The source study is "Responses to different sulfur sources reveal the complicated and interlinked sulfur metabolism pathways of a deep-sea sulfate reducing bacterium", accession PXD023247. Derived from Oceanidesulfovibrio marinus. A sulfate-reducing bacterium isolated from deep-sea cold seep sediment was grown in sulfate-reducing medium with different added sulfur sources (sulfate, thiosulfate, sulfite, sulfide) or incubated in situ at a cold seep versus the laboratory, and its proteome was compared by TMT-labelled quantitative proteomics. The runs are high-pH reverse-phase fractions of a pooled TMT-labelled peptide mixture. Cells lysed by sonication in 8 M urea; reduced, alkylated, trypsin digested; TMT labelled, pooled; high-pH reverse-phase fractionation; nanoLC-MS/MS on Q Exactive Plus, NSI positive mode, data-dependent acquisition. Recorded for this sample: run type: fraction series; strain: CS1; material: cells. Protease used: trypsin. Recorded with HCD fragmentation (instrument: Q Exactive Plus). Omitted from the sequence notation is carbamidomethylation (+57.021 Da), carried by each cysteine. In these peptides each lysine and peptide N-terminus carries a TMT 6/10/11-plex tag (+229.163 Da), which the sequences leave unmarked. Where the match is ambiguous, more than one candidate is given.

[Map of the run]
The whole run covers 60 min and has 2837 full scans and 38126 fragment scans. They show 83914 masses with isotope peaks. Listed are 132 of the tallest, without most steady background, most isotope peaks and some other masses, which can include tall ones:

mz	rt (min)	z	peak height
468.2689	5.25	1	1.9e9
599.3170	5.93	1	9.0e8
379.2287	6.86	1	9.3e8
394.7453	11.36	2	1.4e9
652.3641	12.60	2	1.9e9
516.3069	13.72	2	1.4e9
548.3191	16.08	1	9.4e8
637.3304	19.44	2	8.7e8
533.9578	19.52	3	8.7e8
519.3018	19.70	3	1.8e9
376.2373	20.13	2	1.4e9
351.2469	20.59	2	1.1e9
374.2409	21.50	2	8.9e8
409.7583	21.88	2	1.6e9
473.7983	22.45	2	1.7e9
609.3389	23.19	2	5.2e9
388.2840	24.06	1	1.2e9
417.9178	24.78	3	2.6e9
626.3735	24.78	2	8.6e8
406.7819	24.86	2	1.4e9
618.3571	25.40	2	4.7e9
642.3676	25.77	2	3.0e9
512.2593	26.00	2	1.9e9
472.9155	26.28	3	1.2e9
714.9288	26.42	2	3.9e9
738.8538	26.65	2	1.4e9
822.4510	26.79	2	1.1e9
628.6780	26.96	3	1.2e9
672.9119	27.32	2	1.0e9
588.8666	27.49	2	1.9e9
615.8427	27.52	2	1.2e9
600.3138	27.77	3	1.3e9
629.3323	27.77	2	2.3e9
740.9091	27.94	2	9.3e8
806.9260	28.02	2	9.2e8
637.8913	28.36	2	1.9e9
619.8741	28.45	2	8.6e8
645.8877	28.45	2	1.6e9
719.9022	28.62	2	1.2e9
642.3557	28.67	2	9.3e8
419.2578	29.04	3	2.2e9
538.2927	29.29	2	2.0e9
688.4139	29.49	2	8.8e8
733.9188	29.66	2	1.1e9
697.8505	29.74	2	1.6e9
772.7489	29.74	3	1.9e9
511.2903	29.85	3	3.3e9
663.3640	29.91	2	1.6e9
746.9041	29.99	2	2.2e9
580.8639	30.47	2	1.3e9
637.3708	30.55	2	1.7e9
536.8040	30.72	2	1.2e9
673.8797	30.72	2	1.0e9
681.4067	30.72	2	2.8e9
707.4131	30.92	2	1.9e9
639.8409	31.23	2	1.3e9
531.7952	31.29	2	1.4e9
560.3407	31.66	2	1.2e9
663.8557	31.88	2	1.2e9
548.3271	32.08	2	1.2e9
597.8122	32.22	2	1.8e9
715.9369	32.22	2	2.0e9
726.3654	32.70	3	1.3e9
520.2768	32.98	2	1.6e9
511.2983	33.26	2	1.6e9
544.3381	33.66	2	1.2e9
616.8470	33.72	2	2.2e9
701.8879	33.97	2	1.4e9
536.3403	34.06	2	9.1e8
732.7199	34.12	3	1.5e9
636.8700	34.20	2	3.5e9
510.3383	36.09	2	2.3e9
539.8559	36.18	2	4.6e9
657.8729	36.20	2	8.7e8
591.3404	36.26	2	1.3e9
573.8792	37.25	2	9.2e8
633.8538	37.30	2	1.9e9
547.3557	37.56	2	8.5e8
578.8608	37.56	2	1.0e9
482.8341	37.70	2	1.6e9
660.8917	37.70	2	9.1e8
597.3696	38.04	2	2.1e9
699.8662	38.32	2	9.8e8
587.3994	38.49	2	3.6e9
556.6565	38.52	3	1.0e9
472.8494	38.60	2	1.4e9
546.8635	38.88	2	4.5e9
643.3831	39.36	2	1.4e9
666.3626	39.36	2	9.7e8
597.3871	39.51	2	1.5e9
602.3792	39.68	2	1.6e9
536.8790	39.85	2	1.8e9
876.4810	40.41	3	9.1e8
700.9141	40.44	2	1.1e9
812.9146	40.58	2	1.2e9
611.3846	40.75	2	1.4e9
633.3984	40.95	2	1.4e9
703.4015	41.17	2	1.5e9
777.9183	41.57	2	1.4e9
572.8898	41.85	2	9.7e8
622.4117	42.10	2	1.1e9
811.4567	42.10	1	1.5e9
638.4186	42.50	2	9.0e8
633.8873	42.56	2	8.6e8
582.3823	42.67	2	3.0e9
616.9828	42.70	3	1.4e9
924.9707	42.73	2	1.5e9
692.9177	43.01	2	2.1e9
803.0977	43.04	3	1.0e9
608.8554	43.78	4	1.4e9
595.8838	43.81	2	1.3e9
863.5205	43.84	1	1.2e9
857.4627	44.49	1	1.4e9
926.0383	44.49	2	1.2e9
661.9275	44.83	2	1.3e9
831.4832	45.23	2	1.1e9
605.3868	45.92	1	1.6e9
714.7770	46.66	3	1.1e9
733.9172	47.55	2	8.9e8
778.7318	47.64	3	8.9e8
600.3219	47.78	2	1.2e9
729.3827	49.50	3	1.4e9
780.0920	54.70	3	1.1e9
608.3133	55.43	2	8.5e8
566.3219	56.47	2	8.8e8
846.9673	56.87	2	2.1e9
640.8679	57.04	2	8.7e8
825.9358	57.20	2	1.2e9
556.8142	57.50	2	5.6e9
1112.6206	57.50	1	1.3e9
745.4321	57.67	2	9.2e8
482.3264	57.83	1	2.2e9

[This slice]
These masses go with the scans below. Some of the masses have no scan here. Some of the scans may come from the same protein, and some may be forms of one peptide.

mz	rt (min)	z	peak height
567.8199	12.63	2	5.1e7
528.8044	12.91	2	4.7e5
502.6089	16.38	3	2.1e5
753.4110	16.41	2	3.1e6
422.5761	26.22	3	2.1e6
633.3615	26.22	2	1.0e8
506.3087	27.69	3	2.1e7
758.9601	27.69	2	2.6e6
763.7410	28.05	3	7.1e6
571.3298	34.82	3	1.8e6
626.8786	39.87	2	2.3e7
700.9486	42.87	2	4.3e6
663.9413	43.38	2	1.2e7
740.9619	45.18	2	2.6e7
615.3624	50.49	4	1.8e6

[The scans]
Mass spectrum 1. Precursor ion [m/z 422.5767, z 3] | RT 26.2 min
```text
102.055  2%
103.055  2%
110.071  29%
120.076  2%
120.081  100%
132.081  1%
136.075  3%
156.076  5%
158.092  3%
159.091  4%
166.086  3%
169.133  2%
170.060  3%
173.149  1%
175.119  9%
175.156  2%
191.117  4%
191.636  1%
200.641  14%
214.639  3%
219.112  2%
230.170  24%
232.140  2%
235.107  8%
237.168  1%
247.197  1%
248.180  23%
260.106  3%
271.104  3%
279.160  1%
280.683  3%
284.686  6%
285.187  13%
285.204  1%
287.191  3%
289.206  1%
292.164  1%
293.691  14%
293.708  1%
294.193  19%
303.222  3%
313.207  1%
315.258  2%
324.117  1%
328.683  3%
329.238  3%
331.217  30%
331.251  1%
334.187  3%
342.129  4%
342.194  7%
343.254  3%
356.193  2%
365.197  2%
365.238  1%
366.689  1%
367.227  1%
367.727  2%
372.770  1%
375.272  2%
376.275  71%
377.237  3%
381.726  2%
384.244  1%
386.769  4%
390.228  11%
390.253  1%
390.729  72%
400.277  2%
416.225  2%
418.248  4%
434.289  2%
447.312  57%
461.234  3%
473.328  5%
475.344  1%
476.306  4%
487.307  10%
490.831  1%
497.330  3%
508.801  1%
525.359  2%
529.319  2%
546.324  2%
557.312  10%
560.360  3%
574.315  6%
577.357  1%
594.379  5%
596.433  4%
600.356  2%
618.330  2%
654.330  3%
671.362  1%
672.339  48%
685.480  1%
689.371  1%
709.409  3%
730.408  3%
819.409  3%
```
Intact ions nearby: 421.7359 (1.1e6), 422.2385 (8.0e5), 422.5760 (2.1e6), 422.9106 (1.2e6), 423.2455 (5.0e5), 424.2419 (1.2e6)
Assigned peaks:
376.275	y1 +K
447.312	y2 +A
594.379	y3 +F
709.409	y4 +D
331.217	b1 +T
557.312	b3 +PE
672.339	b4 +D
819.409	b5 +F
577.357	y3-NH3
654.330	b4-H2O
303.222	a1
400.277	a2
529.319	a3
191.117	internal-FA-CO
219.112	internal-FA
324.117	internal-PED-H2O
342.129	internal-PED
102.055	imm. E
120.081	imm. F
230.170	cleaved tag
Sequence: TPEDFAK
Confidence: 99%
Source protein: Phenylacetate--CoA ligase (E8L03_04180, A0ABX6NNG0)

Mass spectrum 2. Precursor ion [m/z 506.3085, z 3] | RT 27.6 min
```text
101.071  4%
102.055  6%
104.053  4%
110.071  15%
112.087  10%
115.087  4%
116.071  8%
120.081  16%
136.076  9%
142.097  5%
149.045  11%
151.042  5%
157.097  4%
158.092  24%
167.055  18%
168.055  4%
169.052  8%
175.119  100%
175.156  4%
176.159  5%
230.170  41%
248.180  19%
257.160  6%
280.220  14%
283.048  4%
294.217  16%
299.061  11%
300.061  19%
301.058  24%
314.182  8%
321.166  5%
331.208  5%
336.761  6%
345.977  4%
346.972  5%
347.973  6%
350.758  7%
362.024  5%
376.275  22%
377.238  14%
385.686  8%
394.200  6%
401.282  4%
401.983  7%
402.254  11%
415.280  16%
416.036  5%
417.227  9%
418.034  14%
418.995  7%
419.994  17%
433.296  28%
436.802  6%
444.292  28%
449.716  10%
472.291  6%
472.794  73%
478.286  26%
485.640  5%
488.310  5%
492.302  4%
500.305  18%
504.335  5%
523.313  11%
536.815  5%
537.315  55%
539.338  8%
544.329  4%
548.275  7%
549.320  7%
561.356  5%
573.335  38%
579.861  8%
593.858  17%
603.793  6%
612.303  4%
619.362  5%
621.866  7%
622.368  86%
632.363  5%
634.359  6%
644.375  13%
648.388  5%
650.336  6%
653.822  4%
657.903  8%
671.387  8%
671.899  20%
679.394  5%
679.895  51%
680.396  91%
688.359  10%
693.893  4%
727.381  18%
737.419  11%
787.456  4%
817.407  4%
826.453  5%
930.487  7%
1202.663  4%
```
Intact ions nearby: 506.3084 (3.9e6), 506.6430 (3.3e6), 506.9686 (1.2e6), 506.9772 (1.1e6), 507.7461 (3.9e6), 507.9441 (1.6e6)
Assigned peaks:
175.119	y1 +R
331.208	y3 +GV
444.292	y4 +L
573.335	y5 +E
688.359	y6 +D
817.407	y7 +E
930.487	y8 +L
294.217	b1²⁺ +K
350.758	b2²⁺ +L
415.280	b3²⁺ +E
472.794	b4²⁺ +D
537.315	b5²⁺ +E
593.858	b6²⁺ +L
622.368	b7²⁺ +G
671.899	b8²⁺ +V
158.092	y1-NH3
257.160	y2-NH3
314.182	y3-NH3
500.305	precursor-H2O³⁺
102.055	imm. E
112.087	imm. R-NH3
230.170	cleaved tag
Sequence: KLEDELGVR
Confidence: 99%
Source protein: LysR family transcriptional regulator (E8L03_05620, A0ABX6NDM1)

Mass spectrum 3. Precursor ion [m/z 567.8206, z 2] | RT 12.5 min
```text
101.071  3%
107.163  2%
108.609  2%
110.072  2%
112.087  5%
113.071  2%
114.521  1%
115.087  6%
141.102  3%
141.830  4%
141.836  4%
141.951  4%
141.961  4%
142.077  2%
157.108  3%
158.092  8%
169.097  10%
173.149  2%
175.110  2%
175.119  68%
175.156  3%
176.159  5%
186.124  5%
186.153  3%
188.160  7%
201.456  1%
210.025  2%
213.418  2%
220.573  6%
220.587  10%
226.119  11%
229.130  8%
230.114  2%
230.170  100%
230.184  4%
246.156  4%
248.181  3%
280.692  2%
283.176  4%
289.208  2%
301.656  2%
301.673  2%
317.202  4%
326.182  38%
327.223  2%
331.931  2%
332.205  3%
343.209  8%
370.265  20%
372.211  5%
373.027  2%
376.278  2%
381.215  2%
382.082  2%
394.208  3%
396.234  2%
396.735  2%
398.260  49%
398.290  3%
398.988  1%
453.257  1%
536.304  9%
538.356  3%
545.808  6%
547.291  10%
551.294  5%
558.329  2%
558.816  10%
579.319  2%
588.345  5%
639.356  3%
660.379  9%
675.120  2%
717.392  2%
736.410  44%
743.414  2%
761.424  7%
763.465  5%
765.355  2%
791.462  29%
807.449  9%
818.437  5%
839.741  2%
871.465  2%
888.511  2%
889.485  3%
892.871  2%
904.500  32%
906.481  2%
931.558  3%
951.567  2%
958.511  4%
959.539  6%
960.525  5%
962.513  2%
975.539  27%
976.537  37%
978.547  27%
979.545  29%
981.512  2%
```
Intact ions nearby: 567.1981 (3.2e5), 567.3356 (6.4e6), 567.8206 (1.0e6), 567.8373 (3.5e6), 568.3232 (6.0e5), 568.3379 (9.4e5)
Assigned peaks:
175.119	y1 +R
246.156	y2 +A
588.345	y5 +LTQ
717.392	y6 +E
818.437	y7 +T
317.202	b1 +S
547.291	b3 +TE
660.379	b4 +L
761.424	b5 +T
889.485	b6 +Q
960.525	b7 +A
157.108	y1-H2O
158.092	y1-NH3
229.130	y2-NH3
743.414	b5-H2O
871.465	b6-H2O
289.208	a1
558.816	precursor-H2O²⁺
101.071	imm. Q
112.087	imm. R-NH3
230.170	cleaved tag
Sequence: STELTQAR
Confidence: 99%
Source protein: Tetratricopeptide repeat protein (E8L03_12935, A0ABX6NHP7)

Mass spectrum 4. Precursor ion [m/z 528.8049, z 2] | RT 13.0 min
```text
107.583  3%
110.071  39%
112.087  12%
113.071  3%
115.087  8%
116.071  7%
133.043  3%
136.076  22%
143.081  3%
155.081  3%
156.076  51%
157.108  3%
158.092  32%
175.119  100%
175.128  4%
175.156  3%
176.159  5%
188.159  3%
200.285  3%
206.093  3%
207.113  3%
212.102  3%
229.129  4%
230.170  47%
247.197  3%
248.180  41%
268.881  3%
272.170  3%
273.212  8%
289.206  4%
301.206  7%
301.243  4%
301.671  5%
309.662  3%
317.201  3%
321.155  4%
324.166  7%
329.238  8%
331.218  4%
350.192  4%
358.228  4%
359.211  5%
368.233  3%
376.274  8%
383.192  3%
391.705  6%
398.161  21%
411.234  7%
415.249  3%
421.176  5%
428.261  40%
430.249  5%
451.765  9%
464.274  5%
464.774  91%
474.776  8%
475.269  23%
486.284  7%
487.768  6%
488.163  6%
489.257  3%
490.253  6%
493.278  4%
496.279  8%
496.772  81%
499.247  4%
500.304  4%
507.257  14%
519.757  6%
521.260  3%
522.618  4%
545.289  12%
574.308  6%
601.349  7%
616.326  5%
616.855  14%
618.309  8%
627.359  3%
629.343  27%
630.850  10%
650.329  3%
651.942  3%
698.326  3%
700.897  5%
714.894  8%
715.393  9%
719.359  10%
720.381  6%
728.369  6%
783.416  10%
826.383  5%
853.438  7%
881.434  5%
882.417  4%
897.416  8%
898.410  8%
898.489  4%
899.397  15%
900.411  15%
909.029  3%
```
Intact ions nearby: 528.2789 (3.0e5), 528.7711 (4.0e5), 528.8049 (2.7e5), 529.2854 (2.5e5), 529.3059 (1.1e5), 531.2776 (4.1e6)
Assigned peaks:
175.119	y1 +R
428.261	y4 +PGV
728.369	y7 +NGE
329.238	b1 +V
500.304	b3 +NG
629.343	b4 +E
783.416	b6 +PG
157.108	y1-H2O
158.092	y1-NH3
411.234	y4-NH3
301.243	a1
601.349	a4
383.192	internal-EPGV
112.087	imm. R-NH3
230.170	cleaved tag
Sequence: VNGEPGVR
Confidence: 45%
Source protein: Efflux RND transporter permease subunit (E8L03_18560, A0ABX6NKQ5), if the peptide is right

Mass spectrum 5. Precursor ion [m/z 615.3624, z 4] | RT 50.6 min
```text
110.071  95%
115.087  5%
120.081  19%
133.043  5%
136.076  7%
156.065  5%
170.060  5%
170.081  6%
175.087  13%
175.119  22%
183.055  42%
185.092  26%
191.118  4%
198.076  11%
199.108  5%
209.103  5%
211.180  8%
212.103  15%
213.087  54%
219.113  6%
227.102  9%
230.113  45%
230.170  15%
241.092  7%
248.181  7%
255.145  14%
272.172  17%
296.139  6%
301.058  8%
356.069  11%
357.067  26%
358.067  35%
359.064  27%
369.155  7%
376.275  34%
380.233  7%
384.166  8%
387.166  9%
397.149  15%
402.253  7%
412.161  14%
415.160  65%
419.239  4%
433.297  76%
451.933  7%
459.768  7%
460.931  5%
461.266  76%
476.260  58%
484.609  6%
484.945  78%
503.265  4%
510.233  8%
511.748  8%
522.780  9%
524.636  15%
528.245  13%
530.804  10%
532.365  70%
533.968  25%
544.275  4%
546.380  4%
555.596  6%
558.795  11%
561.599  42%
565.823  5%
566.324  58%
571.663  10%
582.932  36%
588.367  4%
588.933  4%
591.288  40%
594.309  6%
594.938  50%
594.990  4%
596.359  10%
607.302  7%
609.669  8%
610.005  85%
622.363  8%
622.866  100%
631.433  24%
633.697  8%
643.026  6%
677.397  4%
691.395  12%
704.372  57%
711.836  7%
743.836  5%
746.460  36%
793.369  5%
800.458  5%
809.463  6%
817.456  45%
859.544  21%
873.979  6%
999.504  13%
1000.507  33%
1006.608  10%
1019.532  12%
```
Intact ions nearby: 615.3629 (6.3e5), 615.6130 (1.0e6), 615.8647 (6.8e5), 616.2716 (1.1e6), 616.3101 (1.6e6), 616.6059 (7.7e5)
Assigned peaks:
376.275	y1 +K
433.297	y2 +G
532.365	y3 +V
631.433	y4 +V
746.460	y5 +D
859.544	y6 +L
1006.608	y7 +F
402.253	b3²⁺ +KTD
459.768	b4²⁺ +D
530.804	b6²⁺ +AA
566.324	b7²⁺ +A
622.866	b8²⁺ +L
691.395	b9²⁺ +H
461.266	b9³⁺
484.945	b10³⁺ +A
533.968	b11³⁺ +F
571.663	b12³⁺ +L
610.005	b13³⁺ +D
643.026	b14³⁺ +V
191.118	internal-AF-CO
209.103	internal-HA
219.113	internal-AF
110.071	imm. H
120.081	imm. F
230.170	cleaved tag
Sequence: KTDDAAALHAFLDVVGK
Confidence: 99%
Source protein: LysR family transcriptional regulator (E8L03_05620, A0ABX6NDM1)

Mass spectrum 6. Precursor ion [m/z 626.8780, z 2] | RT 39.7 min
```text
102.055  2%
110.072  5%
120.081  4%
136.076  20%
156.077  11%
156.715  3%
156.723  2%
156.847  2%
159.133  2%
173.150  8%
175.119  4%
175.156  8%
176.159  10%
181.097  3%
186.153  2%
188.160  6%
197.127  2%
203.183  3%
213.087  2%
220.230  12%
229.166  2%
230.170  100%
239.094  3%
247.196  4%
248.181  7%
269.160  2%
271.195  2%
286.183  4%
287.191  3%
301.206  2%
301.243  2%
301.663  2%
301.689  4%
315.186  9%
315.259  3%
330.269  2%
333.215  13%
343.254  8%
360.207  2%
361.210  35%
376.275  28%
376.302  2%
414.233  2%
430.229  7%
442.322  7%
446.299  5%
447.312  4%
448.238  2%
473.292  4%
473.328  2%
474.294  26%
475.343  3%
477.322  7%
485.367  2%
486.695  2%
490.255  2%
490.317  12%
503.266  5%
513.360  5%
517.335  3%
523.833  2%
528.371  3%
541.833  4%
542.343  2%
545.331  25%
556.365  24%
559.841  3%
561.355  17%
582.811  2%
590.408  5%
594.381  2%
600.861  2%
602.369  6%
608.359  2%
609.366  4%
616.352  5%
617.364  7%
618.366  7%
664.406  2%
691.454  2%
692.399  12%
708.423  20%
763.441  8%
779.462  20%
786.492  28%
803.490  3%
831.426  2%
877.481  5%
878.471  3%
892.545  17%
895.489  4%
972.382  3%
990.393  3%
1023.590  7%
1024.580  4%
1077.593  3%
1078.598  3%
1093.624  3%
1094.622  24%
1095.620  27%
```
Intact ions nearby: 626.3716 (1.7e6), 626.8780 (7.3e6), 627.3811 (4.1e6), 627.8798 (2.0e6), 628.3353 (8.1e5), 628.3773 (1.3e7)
Assigned peaks:
376.275	y1 +K
490.317	y2 +N
561.355	y3 +A
708.423	y4 +F
779.462	y5 +A
892.545	y6 +L
361.210	b1 +M
474.294	b2 +L
545.331	b3 +A
692.399	b4 +F
763.441	b5 +A
877.481	b6 +N
473.292	y2-NH3
333.215	a1
446.299	a2
517.335	a3
664.406	a4
618.366	precursor-NH3²⁺
120.081	imm. F
230.170	cleaved tag
Sequence: MLAFANK
Confidence: 99%
Source protein: Tetratricopeptide repeat protein (E8L03_12935, A0ABX6NHP7)

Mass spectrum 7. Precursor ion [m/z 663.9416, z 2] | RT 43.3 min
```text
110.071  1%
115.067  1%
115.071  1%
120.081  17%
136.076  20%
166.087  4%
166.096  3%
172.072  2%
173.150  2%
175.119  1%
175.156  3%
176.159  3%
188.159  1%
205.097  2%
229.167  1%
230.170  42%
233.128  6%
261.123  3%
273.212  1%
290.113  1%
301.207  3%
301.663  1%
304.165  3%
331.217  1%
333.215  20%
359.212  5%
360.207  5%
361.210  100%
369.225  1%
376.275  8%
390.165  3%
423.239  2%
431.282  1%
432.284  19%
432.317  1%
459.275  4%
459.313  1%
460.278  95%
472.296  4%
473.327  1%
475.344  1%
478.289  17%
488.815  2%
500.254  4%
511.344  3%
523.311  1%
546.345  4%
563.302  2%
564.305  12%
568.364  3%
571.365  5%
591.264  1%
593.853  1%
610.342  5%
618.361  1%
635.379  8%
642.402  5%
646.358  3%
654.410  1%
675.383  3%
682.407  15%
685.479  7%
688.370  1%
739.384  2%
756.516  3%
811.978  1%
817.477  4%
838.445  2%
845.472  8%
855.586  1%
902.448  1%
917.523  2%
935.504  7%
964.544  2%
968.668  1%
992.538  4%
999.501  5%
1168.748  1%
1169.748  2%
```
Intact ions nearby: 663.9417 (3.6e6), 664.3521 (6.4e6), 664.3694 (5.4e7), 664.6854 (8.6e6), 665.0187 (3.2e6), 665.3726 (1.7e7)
Assigned peaks:
376.275	y1 +K
475.344	y2 +V
685.479	y4 +PL
756.516	y5 +A
855.586	y6 +V
968.668	y7 +L
359.212	b1 +E
472.296	b2 +L
571.365	b3 +V
642.402	b4 +A
331.217	a1
230.170	cleaved tag
Sequence: ELVAPLVK
Confidence: 90%
Source protein: Glycosyltransferase (E8L03_14130, A0ABX6NHG0)

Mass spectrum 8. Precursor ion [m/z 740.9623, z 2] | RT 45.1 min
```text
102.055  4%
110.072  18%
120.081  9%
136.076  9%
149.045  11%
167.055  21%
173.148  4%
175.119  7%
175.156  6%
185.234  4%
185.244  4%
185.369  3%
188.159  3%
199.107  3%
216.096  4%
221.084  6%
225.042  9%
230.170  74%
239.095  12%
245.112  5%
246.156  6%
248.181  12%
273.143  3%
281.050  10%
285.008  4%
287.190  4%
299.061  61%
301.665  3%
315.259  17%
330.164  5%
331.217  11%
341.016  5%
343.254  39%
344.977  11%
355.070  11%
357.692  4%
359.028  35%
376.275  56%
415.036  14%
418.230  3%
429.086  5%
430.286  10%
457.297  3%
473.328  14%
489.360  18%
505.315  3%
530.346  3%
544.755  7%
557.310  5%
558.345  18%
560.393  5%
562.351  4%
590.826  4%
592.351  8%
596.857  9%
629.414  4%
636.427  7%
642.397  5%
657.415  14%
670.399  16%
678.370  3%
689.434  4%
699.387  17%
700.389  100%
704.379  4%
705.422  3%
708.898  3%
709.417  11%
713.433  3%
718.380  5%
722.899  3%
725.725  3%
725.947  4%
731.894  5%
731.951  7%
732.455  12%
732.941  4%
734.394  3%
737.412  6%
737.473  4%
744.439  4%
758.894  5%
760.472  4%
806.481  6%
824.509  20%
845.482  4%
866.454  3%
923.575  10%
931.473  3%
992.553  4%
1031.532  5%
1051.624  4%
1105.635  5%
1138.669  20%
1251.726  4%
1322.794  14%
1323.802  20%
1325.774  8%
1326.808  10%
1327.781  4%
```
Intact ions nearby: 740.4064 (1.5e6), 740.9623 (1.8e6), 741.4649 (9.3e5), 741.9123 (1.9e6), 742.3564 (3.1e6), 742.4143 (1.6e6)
Assigned peaks:
376.275	y1 +K
489.360	y2 +L
636.427	y3 +F
737.473	y4 +T
824.509	y5 +S
923.575	y6 +V
1051.624	y7 +Q
1138.669	y8 +S
343.254	b1 +I
430.286	b2 +S
558.345	b3 +Q
657.415	b4 +V
744.439	b5 +S
845.482	b6 +T
992.553	b7 +F
1105.635	b8 +L
315.259	a1
530.346	a3
629.414	a4
731.951	precursor-H2O²⁺
732.455	precursor-NH3²⁺
120.081	imm. F
230.170	cleaved tag
Sequence: ISQVSTFLK
Confidence: 99%
Source protein: Tetratricopeptide repeat protein (E8L03_12935, A0ABX6NHP7)

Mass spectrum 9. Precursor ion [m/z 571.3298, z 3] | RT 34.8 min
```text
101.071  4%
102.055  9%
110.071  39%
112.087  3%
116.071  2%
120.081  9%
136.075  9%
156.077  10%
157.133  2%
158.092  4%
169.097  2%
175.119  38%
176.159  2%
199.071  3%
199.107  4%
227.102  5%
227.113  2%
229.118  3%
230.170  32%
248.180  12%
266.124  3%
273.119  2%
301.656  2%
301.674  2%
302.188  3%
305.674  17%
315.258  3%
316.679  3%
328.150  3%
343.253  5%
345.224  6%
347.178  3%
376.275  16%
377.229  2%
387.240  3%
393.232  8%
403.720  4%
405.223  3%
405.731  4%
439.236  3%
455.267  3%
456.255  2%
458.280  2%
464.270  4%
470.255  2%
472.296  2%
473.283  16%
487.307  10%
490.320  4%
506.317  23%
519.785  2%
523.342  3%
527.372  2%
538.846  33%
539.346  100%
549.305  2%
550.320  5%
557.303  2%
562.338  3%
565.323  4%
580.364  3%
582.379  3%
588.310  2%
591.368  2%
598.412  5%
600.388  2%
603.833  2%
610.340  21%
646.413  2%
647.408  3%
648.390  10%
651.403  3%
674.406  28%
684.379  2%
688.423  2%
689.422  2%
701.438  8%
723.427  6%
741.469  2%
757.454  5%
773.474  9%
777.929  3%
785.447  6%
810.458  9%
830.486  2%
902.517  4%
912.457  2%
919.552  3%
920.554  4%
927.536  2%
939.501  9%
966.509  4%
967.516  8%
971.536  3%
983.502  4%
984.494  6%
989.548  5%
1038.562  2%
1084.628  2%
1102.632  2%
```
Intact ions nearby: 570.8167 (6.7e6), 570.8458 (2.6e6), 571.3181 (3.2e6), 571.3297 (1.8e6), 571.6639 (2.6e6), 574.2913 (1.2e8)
Assigned peaks:
175.119	y1 +R
345.224	y3 +AV
473.283	y4 +Q
610.340	y5 +H
305.674	y5²⁺
723.427	y6 +L
810.458	y7 +S
405.731	y7²⁺
939.501	y8 +E
470.255	y8²⁺
1038.562	y9 +V
519.785	y9²⁺
603.833	y11²⁺ +PA
393.232	b1 +Y
506.317	b2 +I
674.406	b4 +PA
773.474	b5 +V
902.517	b6 +E
989.548	b7 +S
1102.632	b8 +L
684.379	b10²⁺ +HQ
158.092	y1-NH3
456.255	y4-NH3
971.536	b7-H2O
1084.628	b8-H2O
646.413	a4
565.323	precursor-H2O³⁺
101.071	imm. Q
102.055	imm. E
110.071	imm. H
112.087	imm. R-NH3
136.075	imm. Y
230.170	cleaved tag
Sequence: YIPAVESLHQAVR
Confidence: 99%
Source protein: Tetratricopeptide repeat protein (E8L03_12935, A0ABX6NHP7)

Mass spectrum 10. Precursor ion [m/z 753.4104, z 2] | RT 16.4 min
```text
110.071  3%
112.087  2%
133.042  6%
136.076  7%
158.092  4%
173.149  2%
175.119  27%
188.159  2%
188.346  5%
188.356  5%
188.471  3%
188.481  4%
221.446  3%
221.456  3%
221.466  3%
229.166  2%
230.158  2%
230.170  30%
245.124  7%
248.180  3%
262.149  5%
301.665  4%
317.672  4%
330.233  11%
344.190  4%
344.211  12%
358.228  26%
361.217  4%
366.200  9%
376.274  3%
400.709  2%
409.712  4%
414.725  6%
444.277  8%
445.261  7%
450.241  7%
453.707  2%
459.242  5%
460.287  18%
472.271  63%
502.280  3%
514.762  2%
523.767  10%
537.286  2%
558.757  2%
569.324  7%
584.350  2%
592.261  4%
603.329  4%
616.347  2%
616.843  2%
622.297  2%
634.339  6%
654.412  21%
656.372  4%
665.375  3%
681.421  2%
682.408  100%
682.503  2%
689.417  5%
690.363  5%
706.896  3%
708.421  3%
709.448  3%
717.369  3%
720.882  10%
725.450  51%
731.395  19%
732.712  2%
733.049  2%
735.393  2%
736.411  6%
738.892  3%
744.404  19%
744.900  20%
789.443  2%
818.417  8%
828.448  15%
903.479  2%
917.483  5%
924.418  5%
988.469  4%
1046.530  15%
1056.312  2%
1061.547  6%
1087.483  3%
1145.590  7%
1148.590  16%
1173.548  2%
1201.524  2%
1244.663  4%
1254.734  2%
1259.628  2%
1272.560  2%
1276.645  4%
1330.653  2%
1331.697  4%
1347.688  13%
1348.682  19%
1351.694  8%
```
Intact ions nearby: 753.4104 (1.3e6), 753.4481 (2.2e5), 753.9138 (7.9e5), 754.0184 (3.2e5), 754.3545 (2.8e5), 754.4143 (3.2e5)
Assigned peaks:
175.119	y1 +R
262.149	y2 +S
361.217	y3 +V
460.287	y4 +V
789.443	y7 +TVE
903.479	y8 +N
1061.547	y10 +GT
1148.590	y11 +S
358.228	b1 +Q
445.261	b2 +S
502.280	b3 +G
603.329	b4 +T
717.369	b5 +N
818.417	b6 +T
917.483	b7 +V
1046.530	b8 +E
1145.590	b9 +V
1244.663	b10 +V
1331.697	b11 +S
158.092	y1-NH3
245.124	y2-NH3
344.190	y3-NH3
330.233	a1
744.404	precursor-H2O²⁺
744.900	precursor-NH3²⁺
112.087	imm. R-NH3
230.170	cleaved tag
Sequence: QSGTNTVEVVSR
Confidence: 99%
Source protein: Efflux RND transporter permease subunit (E8L03_18560, A0ABX6NKQ5)

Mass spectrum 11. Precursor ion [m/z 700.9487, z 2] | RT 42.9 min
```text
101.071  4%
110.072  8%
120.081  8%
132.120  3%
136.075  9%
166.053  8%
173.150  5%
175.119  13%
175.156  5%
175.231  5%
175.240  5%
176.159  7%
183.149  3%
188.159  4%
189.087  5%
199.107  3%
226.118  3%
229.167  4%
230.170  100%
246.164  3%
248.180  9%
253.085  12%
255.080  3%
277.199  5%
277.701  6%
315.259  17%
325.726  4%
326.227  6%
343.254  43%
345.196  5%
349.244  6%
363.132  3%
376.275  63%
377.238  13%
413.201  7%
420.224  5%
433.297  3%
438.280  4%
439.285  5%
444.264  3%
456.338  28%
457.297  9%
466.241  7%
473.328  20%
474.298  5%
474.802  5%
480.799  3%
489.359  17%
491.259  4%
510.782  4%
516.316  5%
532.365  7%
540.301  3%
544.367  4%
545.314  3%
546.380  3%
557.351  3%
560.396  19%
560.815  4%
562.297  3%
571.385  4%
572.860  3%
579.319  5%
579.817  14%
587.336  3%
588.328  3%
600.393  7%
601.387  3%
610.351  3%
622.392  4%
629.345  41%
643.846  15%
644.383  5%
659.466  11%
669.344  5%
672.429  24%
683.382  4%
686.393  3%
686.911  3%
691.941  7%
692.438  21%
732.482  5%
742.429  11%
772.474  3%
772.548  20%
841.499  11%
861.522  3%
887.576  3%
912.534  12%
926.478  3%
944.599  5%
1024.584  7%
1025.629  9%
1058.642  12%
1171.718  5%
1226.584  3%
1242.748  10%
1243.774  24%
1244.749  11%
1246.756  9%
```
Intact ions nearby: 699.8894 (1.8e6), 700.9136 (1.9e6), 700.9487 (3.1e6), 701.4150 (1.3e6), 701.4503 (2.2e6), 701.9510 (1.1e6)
Assigned peaks:
376.275	y1 +K
489.359	y2 +L
560.396	y3 +A
659.466	y4 +V
772.548	y5 +I
887.576	y6 +D
944.599	y7 +G
1058.642	y8 +N
343.254	b1 +L
457.297	b2 +N
629.345	b4 +GD
742.429	b5 +I
841.499	b6 +V
912.534	b7 +A
439.285	b2-H2O
315.259	a1
691.941	precursor-H2O²⁺
692.438	precursor-NH3²⁺
230.170	cleaved tag
Sequence: LNGDIVALK
Confidence: 99%
Source protein: Uncharacterized protein (DQK91_13400, A0A6P1ZHU7)

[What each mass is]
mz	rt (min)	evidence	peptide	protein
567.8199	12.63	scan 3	STELTQAR	Tetratricopeptide repeat protein (A0ABX6NHP7)
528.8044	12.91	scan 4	VNGEPGVR (only a guess)	Efflux RND transporter permease subunit (A0ABX6NKQ5), if the peptide is right
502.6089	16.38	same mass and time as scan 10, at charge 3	QSGTNTVEVVSR	Efflux RND transporter permease subunit (A0ABX6NKQ5)
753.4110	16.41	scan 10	QSGTNTVEVVSR	Efflux RND transporter permease subunit (A0ABX6NKQ5)
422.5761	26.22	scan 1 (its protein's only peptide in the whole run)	TPEDFAK	Phenylacetate--CoA ligase (A0ABX6NNG0) (rests on one peptide)
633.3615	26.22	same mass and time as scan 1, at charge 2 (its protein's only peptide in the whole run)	TPEDFAK	Phenylacetate--CoA ligase (A0ABX6NNG0) (rests on one peptide)
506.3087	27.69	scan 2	KLEDELGVR	LysR family transcriptional regulator (A0ABX6NDM1)
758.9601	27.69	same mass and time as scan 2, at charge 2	KLEDELGVR	LysR family transcriptional regulator (A0ABX6NDM1)
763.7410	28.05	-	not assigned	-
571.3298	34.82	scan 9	YIPAVESLHQAVR	Tetratricopeptide repeat protein (A0ABX6NHP7)
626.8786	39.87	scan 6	MLAFANK	Tetratricopeptide repeat protein (A0ABX6NHP7)
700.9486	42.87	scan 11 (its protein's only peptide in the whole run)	LNGDIVALK	Uncharacterized protein (A0A6P1ZHU7) (rests on one peptide)
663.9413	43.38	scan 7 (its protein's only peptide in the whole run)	ELVAPLVK	Glycosyltransferase (A0ABX6NHG0) (rests on one peptide)
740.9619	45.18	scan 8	ISQVSTFLK	Tetratricopeptide repeat protein (A0ABX6NHP7)
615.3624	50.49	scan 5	KTDDAAALHAFLDVVGK	LysR family transcriptional regulator (A0ABX6NDM1)

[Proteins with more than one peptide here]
- Scans 2 and 5: 2 peptides of LysR family transcriptional regulator (E8L03_05620, A0ABX6NDM1). These scans cover residues 38-46 and 275-291 of its 297 residues.
- Scans 3, 6, 8 and 9: 4 peptides of Tetratricopeptide repeat protein (E8L03_12935, A0ABX6NHP7). These scans cover residues 2-9, 12-20, 24-36 and 257-263 of its 267 residues.